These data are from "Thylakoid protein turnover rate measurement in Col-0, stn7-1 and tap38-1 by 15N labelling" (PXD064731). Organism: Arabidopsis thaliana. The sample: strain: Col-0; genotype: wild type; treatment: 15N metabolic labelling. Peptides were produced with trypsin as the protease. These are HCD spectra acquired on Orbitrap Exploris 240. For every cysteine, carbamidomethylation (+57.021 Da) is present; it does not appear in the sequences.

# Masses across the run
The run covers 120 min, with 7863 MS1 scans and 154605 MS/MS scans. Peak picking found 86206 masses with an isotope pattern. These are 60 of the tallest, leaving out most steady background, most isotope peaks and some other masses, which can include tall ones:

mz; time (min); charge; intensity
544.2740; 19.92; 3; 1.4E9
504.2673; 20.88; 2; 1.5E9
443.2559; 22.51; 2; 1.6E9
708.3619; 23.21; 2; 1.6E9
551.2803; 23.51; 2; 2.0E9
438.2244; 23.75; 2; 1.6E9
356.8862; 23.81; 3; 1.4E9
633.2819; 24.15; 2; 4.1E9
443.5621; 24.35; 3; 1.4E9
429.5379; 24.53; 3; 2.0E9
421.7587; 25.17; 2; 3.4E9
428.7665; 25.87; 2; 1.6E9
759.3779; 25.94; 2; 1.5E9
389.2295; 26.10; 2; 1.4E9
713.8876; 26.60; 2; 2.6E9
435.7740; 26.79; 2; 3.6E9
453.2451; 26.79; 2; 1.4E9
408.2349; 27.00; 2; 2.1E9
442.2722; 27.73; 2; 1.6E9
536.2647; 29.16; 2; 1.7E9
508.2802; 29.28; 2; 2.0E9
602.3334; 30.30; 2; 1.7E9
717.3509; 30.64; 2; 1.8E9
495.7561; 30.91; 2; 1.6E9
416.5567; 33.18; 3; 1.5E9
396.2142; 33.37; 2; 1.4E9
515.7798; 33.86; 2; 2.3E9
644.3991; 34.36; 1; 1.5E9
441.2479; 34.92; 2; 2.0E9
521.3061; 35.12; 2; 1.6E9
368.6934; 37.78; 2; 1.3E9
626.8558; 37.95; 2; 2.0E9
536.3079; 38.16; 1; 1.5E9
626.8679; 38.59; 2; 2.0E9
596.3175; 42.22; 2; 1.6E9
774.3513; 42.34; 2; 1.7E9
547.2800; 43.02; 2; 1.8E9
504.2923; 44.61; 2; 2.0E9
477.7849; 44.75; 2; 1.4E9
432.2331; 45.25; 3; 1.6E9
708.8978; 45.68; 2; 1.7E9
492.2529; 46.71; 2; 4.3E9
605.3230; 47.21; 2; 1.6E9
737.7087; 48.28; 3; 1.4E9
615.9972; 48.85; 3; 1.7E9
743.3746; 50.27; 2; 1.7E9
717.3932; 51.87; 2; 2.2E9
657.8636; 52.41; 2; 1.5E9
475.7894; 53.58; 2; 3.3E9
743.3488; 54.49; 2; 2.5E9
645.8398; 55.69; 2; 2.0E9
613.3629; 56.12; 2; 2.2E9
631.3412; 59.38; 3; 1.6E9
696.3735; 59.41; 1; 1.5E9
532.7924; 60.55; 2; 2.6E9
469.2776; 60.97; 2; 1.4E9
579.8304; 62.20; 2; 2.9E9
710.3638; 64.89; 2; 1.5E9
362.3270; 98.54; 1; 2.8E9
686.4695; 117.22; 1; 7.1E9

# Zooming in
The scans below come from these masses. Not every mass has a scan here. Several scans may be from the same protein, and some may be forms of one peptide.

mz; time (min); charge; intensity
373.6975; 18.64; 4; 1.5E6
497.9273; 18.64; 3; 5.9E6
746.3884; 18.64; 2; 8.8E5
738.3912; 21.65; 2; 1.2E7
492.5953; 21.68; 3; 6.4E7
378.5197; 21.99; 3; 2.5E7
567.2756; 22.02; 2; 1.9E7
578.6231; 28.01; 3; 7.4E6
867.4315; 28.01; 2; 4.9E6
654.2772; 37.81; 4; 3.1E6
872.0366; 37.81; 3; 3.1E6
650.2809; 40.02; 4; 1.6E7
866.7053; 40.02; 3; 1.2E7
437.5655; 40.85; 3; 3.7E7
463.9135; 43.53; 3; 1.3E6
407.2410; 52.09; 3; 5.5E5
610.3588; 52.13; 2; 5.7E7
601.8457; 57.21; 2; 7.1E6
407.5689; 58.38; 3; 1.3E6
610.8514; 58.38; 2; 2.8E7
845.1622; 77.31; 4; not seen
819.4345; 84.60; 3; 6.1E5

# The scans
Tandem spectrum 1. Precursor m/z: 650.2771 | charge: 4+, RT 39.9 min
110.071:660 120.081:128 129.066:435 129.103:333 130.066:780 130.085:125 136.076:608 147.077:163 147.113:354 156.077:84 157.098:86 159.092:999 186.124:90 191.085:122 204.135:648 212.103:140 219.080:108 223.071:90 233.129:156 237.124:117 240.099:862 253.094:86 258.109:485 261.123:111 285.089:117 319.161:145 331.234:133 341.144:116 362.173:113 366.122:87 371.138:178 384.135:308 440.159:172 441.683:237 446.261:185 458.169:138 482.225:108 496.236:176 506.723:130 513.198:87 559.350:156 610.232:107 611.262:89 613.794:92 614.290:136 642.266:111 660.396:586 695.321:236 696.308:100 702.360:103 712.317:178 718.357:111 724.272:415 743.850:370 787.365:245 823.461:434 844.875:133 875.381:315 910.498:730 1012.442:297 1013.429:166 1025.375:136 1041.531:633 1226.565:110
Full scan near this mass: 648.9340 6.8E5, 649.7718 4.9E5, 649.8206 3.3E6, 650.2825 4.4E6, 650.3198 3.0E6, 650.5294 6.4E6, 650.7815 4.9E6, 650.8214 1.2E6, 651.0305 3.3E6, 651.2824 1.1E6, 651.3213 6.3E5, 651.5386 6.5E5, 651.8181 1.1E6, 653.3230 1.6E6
Peak assignments:
- 147.113: y1+ +K
- 204.135: y2+ +G
- 319.161: y3+ +D
- 482.225: y4+ +Y
- 611.262: y5+ +E
- 712.317: y6+ +T
- 875.381: y7+ +Y
- 1012.442: y8+ +H
- 506.723: y8++
- 1226.565: y10+ +TL
- 613.794: y10++
- 695.321: y11++ +Y
- 743.850: y12++ +P
- 496.236: y12+++
- 787.365: y13++ +S
- 844.875: y14++ +D
- 384.135: b3+ +MDH
- 610.232: b5+ +PE
- 724.272: b6+ +N
- 1025.375: b8+ +WD
- 513.198: b8++
- 129.103: y1-H2O+
- 130.085: y1-NH3+
- 186.124: y2-H2O+
- 366.122: b3-H2O+
- 219.080: a2+
- 233.129: int. PY-CO
- 253.094: int. DH
- 261.123: int. PY
- 341.144: int. PEN
- 362.173: int. PYT
- 110.071: H immonium
- 136.076: Y immonium
- 159.092: W immonium
Sequence: MDHPENWDSPYTLHYTEYDGK, probability 0.99
Probably co-isolated: EQMSYTIDALK (2+, m/z 649.82): b2+ 258.109, y3+ 331.234, y4+ 446.261, y5+ 559.350, y6+ 660.396, y7+ 823.461, y9+ 1041.531

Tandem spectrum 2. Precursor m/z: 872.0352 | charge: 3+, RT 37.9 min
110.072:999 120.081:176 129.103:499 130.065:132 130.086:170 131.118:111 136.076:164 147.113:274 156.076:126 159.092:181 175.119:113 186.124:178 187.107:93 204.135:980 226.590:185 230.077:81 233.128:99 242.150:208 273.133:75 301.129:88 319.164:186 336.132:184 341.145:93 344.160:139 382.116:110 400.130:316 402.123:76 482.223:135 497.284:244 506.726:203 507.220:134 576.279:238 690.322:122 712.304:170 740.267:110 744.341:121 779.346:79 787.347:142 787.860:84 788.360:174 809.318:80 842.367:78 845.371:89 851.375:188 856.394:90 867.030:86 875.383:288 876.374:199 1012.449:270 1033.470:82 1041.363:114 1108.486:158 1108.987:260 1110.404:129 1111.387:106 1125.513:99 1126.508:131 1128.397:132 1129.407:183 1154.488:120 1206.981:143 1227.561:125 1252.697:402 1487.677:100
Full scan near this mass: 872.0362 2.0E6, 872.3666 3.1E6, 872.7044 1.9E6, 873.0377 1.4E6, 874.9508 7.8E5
Against scan 1, the neutral mass is about 16.00 Da heavier. Shared peaks include scan 1's y2+, y3+, y4+, y6+, y7+, y8+, y8++ and y13++. Shifted by that mass: scan 1's b3+ to 400.130, b6+ to 740.267, b8+ to 1041.363.
Peak assignments:
- 147.113: y1+ +K
- 204.135: y2+ +G
- 319.164: y3+ +D
- 482.223: y4+ +Y
- 712.304: y6+ +TE
- 875.383: y7+ +Y
- 1012.449: y8+ +H
- 506.726: y8++
- 1125.513: y9+ +L
- 787.347: y13++
- 400.130: b3+ +M[+15.9949]DH
- 740.267: b6+ +PEN
- 1041.363: b8+ +WD
- 1128.397: b9+ +S
- 129.103: y1-H2O+
- 130.086: y1-NH3+
- 186.124: y2-H2O+
- 187.107: y2-NH3+
- 1108.486: y9-NH3+
- 336.132: b3-CH4SO+
- 382.116: b3-H2O+
- 1110.404: b9-H2O+
- 1111.387: b9-NH3+
- 273.133: int. NW-CO
- 301.129: int. NW
- 341.145: int. PEN
- 110.072: H immonium
- 136.076: Y immonium
- 159.092: W immonium
- 1126.508: y9+ isotope
- 1129.407: b9+ isotope
Sequence: M[+15.9949]DHPENWDSPYTLHYTEYDGK, probability 0.99

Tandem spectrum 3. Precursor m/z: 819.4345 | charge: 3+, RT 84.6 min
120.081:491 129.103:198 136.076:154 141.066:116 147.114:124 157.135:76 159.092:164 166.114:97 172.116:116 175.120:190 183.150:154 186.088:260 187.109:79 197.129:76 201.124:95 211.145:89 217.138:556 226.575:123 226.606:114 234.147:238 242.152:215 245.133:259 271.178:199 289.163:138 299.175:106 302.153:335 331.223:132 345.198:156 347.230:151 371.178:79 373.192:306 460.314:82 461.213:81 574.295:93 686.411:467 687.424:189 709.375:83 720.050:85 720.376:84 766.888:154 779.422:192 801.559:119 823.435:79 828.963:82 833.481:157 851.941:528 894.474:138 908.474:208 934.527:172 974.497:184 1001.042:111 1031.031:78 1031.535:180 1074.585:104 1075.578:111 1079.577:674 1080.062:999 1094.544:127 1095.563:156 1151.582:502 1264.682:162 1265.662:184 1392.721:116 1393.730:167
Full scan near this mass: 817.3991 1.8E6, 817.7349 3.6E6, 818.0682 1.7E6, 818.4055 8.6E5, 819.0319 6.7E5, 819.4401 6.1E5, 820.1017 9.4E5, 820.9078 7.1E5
Peak assignments:
- 175.120: y1+ +R
- 331.223: y2+ +R
- 166.114: y2++
- 779.422: y13++
- 828.963: y14++ +V
- 894.474: y15++ +M
- 974.497: y16++ +C
- 1031.031: y17++ +L
- 1079.577: y18++ +P
- 186.088: b3+ +GGA
- 299.175: b4+ +I
- 271.178: a4+
- 242.152: int. GAI
- 371.178: int. PLC
- 120.081: F immonium
- 1031.535: y17++ isotope
Sequence: GGAIPLCMVGEFNLPLDIIDRR, probability 0.90

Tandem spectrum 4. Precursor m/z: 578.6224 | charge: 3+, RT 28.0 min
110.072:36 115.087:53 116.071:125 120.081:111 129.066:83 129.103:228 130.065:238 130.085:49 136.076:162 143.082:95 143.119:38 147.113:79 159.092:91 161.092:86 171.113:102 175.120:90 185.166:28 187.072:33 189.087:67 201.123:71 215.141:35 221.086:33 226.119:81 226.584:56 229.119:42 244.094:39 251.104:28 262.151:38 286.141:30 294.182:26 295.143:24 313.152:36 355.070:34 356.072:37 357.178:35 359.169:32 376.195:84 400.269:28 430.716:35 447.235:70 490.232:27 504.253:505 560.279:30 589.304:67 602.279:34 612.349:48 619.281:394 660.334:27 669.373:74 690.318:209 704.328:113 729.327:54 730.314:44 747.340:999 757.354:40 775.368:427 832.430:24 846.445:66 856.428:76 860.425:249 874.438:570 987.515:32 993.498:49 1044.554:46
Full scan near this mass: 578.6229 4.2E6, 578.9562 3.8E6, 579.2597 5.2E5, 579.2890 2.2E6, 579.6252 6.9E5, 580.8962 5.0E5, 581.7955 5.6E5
Peak assignments:
- 175.120: y1+ +R
- 262.151: y2+ +S
- 376.195: y3+ +N
- 447.235: y4+ +A
- 504.253: y5+ +G
- 619.281: y6+ +D
- 690.318: y7+ +A
- 747.340: y8+ +G
- 860.425: y9+ +I
- 430.716: y9++
- 490.232: b4+
- 589.304: b5+ +V
- 704.328: b6+ +D
- 775.368: b7+ +A
- 874.438: b8+ +V
- 987.515: b9+ +I
- 359.169: y3-NH3+
- 729.327: y8-H2O+
- 730.314: y8-NH3+
- 757.354: b7-H2O+
- 856.428: b8-H2O+
- 846.445: a8+
- 129.066: int. GA
- 143.119: int. AV-CO
- 171.113: int. AV
- 187.072: int. DA
- 201.123: int. EV-CO
- 229.119: int. EV
- 244.094: int. GAD
- 286.141: int. VDA
- 357.178: int. IGAD
Sequence: KTMEVDAVIGADGANSR, probability 0.99

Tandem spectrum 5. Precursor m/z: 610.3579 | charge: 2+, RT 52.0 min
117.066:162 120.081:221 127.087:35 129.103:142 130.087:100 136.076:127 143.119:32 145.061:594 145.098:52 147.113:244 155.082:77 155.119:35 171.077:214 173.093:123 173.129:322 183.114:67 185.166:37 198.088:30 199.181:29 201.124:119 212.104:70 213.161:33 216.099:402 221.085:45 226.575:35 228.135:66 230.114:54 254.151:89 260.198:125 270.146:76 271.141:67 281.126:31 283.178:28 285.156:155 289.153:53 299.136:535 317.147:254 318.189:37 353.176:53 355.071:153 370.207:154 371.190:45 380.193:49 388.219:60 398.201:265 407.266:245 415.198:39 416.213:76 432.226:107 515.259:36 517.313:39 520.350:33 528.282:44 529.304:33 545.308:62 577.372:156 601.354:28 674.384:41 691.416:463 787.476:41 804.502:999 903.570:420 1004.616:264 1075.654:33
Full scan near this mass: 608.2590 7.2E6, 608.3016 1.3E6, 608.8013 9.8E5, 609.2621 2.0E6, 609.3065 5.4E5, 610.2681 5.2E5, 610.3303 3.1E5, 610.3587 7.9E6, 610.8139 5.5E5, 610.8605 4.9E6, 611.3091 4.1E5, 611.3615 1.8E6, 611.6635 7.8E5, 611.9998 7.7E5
Peak assignments:
- 147.113: y1+ +K
- 260.198: y2+ +L
- 407.266: y3+ +F
- 520.350: y4+ +L
- 577.372: y5+ +G
- 691.416: y6+ +N
- 804.502: y7+ +I
- 903.570: y8+ +V
- 1004.616: y9+ +T
- 1075.654: y10+ +A
- 145.061: b2+ +SG
- 216.099: b3+ +A
- 317.147: b4+ +T
- 416.213: b5+ +V
- 529.304: b6+ +I
- 129.103: y1-H2O+
- 130.087: y1-NH3+
- 674.384: y6-NH3+
- 787.476: y7-NH3+
- 198.088: b3-H2O+
- 299.136: b4-H2O+
- 398.201: b5-H2O+
- 117.066: a2+
- 289.153: a4+
- 388.219: a5+
- 601.354: precursor-H2O++
- 145.098: int. AT-CO
- 155.082: int. AT-H2O
- 173.093: int. AT
- 173.129: int. TV-CO
- 183.114: int. TV-H2O
- 185.166: int. VI-CO
- 201.124: int. TV
- 212.104: int. GAT-H2O
- 213.161: int. VI
- 228.135: int. IN
- 230.114: int. GAT
- 285.156: int. ING
- 432.226: int. NGLF
- 120.081: F immonium
Sequence: SGATVINGLFLK, probability 0.99

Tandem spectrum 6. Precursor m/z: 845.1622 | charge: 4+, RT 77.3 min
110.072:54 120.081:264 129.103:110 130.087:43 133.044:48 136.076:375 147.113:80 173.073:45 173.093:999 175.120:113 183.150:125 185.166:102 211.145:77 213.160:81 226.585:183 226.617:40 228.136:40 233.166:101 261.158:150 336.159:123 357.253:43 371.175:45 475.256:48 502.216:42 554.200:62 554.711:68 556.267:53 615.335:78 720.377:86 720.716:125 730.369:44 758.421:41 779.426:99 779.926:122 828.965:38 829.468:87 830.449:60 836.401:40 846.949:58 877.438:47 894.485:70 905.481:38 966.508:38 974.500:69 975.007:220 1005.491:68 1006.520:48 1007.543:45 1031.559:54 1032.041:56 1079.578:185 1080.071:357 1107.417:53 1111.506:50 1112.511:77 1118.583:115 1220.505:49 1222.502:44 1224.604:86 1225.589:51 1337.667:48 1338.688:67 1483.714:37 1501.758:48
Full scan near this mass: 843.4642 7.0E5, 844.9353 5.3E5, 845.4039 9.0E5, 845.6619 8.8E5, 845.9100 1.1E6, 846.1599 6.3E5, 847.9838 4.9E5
Compared with scan 3, this peptide measures about 921.34 Da heavier. The peaks in common include that scan's y1+, y13++, y14++, y15++, y16++ and y18++. Shifted by that mass: scan 3's b3+ to 1107.417 (b10+ here), b4+ to 1220.505 (b11+ here).
Peak assignments:
- 175.120: y1+ +R
- 779.426: y13++
- 828.965: y14++ +V
- 894.485: y15++ +M
- 974.500: y16++ +C
- 1079.578: y18++ +PL
- 1107.417: b10+
- 554.200: b10++
- 1220.505: b11+ +I
- 120.081: F immonium
- 133.044: C(cam) immonium
- 779.926: y13++ isotope
- 1080.071: y18++ isotope
Sequence: M[+15.9949]DNCKPCGGAIPLCMVGEFNLPLDIIDRR, probability 0.90

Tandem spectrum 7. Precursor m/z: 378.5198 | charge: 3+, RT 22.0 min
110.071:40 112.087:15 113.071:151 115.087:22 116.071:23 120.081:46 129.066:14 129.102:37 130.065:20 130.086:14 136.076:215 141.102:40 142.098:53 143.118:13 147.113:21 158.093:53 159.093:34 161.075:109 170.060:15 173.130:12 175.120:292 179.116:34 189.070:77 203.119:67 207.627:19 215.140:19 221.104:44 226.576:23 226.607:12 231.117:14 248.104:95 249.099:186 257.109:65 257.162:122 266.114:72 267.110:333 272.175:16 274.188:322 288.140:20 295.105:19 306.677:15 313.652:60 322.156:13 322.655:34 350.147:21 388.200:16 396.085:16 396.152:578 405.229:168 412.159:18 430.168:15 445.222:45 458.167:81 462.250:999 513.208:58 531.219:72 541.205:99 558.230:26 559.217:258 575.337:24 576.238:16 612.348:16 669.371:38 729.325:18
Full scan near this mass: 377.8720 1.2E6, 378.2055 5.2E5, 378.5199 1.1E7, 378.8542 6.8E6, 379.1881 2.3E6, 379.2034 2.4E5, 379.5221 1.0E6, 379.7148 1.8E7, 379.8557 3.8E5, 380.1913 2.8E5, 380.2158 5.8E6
Peak assignments:
- 175.120: y1+ +R
- 274.188: y2+ +V
- 405.229: y3+ +M
- 203.119: y3++
- 462.250: y4+ +G
- 575.337: y5+ +I
- 267.110: b2+ +EH
- 396.152: b3+ +E
- 559.217: b4+ +Y
- 729.325: b6+ +IG
- 158.093: y1-NH3+
- 257.162: y2-NH3+
- 388.200: y3-NH3+
- 445.222: y4-NH3+
- 249.099: b2-H2O+
- 541.205: b4-H2O+
- 531.219: a4+
- 161.075: int. GM-CO
- 189.070: int. GM
- 231.117: int. MV
- 288.140: int. GMV
- 110.071: H immonium
- 112.087: R-NH3 immonium
- 136.076: Y immonium
Sequence: EHEYIGMVR, probability 0.99

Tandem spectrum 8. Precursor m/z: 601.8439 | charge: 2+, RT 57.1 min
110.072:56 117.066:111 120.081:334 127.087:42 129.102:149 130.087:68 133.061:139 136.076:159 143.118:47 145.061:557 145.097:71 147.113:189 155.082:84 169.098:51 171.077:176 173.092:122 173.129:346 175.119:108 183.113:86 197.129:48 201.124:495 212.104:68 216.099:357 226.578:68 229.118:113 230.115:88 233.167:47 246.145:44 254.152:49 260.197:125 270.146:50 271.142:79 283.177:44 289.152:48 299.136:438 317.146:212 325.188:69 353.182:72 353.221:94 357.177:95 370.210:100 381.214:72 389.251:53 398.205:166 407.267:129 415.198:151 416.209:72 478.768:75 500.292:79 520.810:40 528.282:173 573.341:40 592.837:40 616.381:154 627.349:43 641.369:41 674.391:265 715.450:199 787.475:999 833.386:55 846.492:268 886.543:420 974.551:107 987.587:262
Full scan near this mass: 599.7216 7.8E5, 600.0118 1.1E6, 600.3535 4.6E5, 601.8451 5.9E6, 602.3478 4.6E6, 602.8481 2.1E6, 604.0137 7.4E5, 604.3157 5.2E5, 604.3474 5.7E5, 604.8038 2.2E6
Relative to scan 5, the neutral mass is about 17.03 Da lighter. The peaks in common include that scan's b2+, b3+, b4+, y1+, y2+ and y3+. Moved by the same mass: that scan's y6+ to 674.391, y7+ to 787.475, y8+ to 886.543, y9+ to 987.587.
Peak assignments:
- 147.113: y1+ +K
- 260.197: y2+ +L
- 407.267: y3+ +F
- 674.391: y6+ +N[-17.0265]GL
- 787.475: y7+ +I
- 886.543: y8+ +V
- 987.587: y9+ +T
- 145.061: b2+ +SG
- 216.099: b3+ +A
- 317.146: b4+ +T
- 129.102: y1-H2O+
- 130.087: y1-NH3+
- 520.810: y10-H2O++
- 299.136: b4-H2O+
- 398.205: b5-H2O+
- 117.066: a2+
- 289.152: a4+
- 592.837: precursor-H2O++
- 145.097: int. AT-CO
- 155.082: int. AT-H2O
- 173.092: int. AT
- 173.129: int. TV-CO
- 183.113: int. TV-H2O
- 201.124: int. TV
- 212.104: int. GAT-H2O
- 230.115: int. GAT
- 381.214: int. IN[-17.0265]GL
- 415.198: int. N[-17.0265]GLF
- 120.081: F immonium
Sequence: SGATVIN[-17.0265]GLFLK, probability 0.70

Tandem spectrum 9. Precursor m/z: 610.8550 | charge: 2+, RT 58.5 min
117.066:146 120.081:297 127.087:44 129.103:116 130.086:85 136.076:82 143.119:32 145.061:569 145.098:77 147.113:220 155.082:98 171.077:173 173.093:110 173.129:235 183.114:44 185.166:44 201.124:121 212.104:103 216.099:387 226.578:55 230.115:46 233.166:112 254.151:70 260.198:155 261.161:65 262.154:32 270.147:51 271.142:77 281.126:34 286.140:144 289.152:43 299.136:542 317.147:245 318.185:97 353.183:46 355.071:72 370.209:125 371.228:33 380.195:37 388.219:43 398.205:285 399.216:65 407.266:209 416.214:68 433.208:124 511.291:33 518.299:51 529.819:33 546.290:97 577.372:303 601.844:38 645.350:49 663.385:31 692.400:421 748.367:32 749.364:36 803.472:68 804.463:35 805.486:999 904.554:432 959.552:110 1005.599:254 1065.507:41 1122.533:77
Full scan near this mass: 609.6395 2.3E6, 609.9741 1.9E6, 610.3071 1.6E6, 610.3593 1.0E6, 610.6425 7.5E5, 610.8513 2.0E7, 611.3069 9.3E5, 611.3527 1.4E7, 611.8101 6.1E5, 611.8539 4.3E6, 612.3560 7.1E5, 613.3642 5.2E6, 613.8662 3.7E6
Compared with scan 5, this peptide measures about 0.99 Da heavier. Shared peaks include that scan's b2+, b3+, b4+, b5+, y1+, y2+, y3+ and y5+. Moved by the same mass: scan 5's y6+ to 692.400, y7+ to 805.486, y8+ to 904.554, y9+ to 1005.599.
Peak assignments:
- 147.113: y1+ +K
- 260.198: y2+ +L
- 407.266: y3+ +F
- 577.372: y5+ +GL
- 692.400: y6+ +N[+0.9840]
- 805.486: y7+ +I
- 904.554: y8+ +V
- 1005.599: y9+ +T
- 145.061: b2+ +SG
- 216.099: b3+ +A
- 317.147: b4+ +T
- 416.214: b5+ +V
- 129.103: y1-H2O+
- 130.086: y1-NH3+
- 529.819: y10-H2O++
- 299.136: b4-H2O+
- 398.205: b5-H2O+
- 511.291: b6-H2O+
- 117.066: a2+
- 289.152: a4+
- 388.219: a5+
- 601.844: precursor-H2O++
- 145.098: int. AT-CO
- 155.082: int. AT-H2O
- 173.093: int. AT
- 173.129: int. TV-CO
- 183.114: int. TV-H2O
- 201.124: int. TV
- 212.104: int. GAT-H2O
- 230.115: int. GAT
- 233.166: int. LF-CO
- 261.161: int. LF
- 286.140: int. IN[+0.9840]G
- 433.208: int. N[+0.9840]GLF
- 120.081: F immonium
Sequence: SGATVIN[+0.9840]GLFLK, probability 0.99

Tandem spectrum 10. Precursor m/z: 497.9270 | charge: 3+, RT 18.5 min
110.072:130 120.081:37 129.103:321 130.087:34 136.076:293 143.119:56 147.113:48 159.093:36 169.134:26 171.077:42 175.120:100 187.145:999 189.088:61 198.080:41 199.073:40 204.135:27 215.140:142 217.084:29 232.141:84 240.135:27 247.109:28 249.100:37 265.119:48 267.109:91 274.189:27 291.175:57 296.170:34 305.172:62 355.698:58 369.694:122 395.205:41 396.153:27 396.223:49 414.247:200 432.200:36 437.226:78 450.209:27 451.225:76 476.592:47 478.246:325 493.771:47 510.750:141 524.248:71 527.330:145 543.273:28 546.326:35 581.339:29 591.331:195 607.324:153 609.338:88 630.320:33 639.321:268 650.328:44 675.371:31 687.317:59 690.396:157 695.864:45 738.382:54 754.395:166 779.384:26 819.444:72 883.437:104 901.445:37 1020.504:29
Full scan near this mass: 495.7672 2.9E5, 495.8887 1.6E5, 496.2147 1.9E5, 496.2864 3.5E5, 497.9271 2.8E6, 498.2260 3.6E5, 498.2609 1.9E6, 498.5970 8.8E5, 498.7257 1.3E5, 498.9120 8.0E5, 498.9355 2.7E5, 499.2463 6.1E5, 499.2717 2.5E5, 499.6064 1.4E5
Peak assignments:
- 175.120: y1+ +R
- 274.189: y2+ +V
- 478.246: y4+ +GM[+15.9949]
- 591.331: y5+ +I
- 296.170: y5++
- 754.395: y6+ +Y
- 883.437: y7+ +E
- 1020.504: y8+ +H
- 510.750: y8++
- 639.321: y10++ +KE
- 695.864: y11++ +L
- 215.140: b2+ +TL
- 609.338: b5+ +KEH
- 305.172: b5++
- 738.382: b6+ +E
- 369.694: b6++
- 901.445: b7+ +Y
- 451.225: b7++
- 414.247: y4-CH4SO+
- 527.330: y5-CH4SO+
- 690.396: y6-CH4SO+
- 819.444: y7-CH4SO+
- 607.324: y10-CH4SO++
- 630.320: y10-H2O++
- 650.328: b11-H2O++
- 187.145: a2+
- 581.339: a5+
- 476.592: precursor-CH4SO+++
- 249.100: int. EH-H2O
- 267.109: int. EH
- 395.205: int. KEH
- 396.153: int. EHE
- 524.248: int. KEHE
- 110.072: H immonium
- 136.076: Y immonium
Sequence: TLKEHEYIGM[+15.9949]VR, probability 0.99

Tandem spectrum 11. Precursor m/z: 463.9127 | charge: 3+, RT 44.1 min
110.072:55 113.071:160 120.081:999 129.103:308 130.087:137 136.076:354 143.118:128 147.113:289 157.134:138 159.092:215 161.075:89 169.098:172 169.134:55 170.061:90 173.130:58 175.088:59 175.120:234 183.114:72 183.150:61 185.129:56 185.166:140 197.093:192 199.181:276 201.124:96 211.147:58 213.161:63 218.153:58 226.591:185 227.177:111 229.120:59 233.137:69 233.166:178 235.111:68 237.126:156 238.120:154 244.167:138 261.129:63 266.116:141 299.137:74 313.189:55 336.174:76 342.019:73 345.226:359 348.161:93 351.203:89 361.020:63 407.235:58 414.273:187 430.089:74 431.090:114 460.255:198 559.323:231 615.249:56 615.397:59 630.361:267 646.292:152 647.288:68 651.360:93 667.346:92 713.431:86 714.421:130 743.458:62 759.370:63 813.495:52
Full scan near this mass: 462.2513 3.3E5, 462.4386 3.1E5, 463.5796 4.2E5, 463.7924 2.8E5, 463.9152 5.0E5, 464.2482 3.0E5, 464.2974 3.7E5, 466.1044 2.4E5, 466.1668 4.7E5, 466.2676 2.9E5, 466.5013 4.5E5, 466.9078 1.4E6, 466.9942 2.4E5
Peak assignments:
- 175.120: y1+ +R
- 345.226: y3+ +IG
- 460.255: y4+ +D
- 559.323: y5+ +V
- 630.361: y6+ +A
- 261.129: b2+ +M[+15.9949]I
- 348.161: b3+ +S
- 646.292: b6+ +PSN
- 759.370: b7+ +I
Sequence: M[+15.9949]ISPSNIAVDIGR at M+1, probability 0.99

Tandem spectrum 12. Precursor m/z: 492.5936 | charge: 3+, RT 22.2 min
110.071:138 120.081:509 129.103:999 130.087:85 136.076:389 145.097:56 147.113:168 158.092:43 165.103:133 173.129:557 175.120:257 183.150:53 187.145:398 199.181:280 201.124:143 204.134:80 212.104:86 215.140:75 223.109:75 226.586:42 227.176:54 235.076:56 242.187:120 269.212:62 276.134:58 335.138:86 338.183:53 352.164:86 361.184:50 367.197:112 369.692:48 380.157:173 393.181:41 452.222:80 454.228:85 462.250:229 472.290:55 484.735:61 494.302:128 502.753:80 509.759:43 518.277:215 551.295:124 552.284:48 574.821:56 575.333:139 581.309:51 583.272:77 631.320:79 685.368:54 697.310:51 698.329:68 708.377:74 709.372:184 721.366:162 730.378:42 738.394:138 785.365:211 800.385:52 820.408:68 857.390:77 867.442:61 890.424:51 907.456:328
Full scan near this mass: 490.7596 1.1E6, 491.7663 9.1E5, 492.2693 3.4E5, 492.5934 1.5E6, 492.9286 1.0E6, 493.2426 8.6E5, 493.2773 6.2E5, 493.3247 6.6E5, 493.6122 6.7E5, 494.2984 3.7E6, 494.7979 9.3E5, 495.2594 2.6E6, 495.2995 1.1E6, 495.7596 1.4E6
Relative to scan 10, this peptide measures about 16.00 Da lighter. The peaks in common include that scan's b2+, b6++ and y1+. Moved by the same mass, divided by the ion's charge: scan 10's y4+ to 462.250, y5+ to 575.333, y6+ to 738.394, y7+ to 867.442, y8++ to 502.753.
Peak assignments:
- 175.120: y1+ +R
- 462.250: y4+ +GMV
- 575.333: y5+ +I
- 738.394: y6+ +Y
- 867.442: y7+ +E
- 502.753: y8++ +H
- 631.320: y10++ +KE
- 215.140: b2+ +TL
- 369.692: b6++
- 158.092: y1-NH3+
- 721.366: y6-NH3+
- 361.184: b6-NH3++
- 187.145: a2+
- 110.071: H immonium
- 136.076: Y immonium
Sequence: TLKEHEYIGMVR, probability 0.99

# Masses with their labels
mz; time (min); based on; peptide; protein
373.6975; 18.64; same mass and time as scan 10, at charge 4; TLKEHEYIGM[+15.9949]VR; CHLP
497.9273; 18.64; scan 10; TLKEHEYIGM[+15.9949]VR; CHLP
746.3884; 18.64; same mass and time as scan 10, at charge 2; TLKEHEYIGM[+15.9949]VR; CHLP
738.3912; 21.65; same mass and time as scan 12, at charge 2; TLKEHEYIGMVR; CHLP
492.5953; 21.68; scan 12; TLKEHEYIGMVR; CHLP
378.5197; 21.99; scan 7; EHEYIGMVR; CHLP
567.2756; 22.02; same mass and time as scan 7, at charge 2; EHEYIGMVR; CHLP
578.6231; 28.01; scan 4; KTMEVDAVIGADGANSR; CHLP
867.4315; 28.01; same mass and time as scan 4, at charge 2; KTMEVDAVIGADGANSR; CHLP
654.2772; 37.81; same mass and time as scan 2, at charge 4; M[+15.9949]DHPENWDSPYTLHYTEYDGK; CHLP
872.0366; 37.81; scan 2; M[+15.9949]DHPENWDSPYTLHYTEYDGK; CHLP
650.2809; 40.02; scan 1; MDHPENWDSPYTLHYTEYDGK; CHLP
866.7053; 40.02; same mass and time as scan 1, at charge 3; MDHPENWDSPYTLHYTEYDGK; CHLP
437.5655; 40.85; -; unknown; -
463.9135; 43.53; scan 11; M[+15.9949]ISPSNIAVDIGR at M+1; CHLP
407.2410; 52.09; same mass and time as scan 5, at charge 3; SGATVINGLFLK; CHLP
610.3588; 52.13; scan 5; SGATVINGLFLK; CHLP
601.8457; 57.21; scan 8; SGATVIN[-17.0265]GLFLK (uncertain); CHLP, if the peptide is right
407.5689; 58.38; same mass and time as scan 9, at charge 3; SGATVIN[+0.9840]GLFLK; CHLP
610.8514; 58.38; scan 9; SGATVIN[+0.9840]GLFLK; CHLP
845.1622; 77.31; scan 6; M[+15.9949]DNCKPCGGAIPLCMVGEFNLPLDIIDRR; CHLP
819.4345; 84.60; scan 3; GGAIPLCMVGEFNLPLDIIDRR; CHLP

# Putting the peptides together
- Scans 1, 2, 3, 4, 5, 6, 7, 9, 10, 11 and 12: 8 peptides of Geranylgeranyl diphosphate reductase, chloroplastic (CHLP, Q9CA67). These scans cover residues 88-116, 122-146, 161-193 and 201-217 of its 467 residues. Scan 8 may belong here too.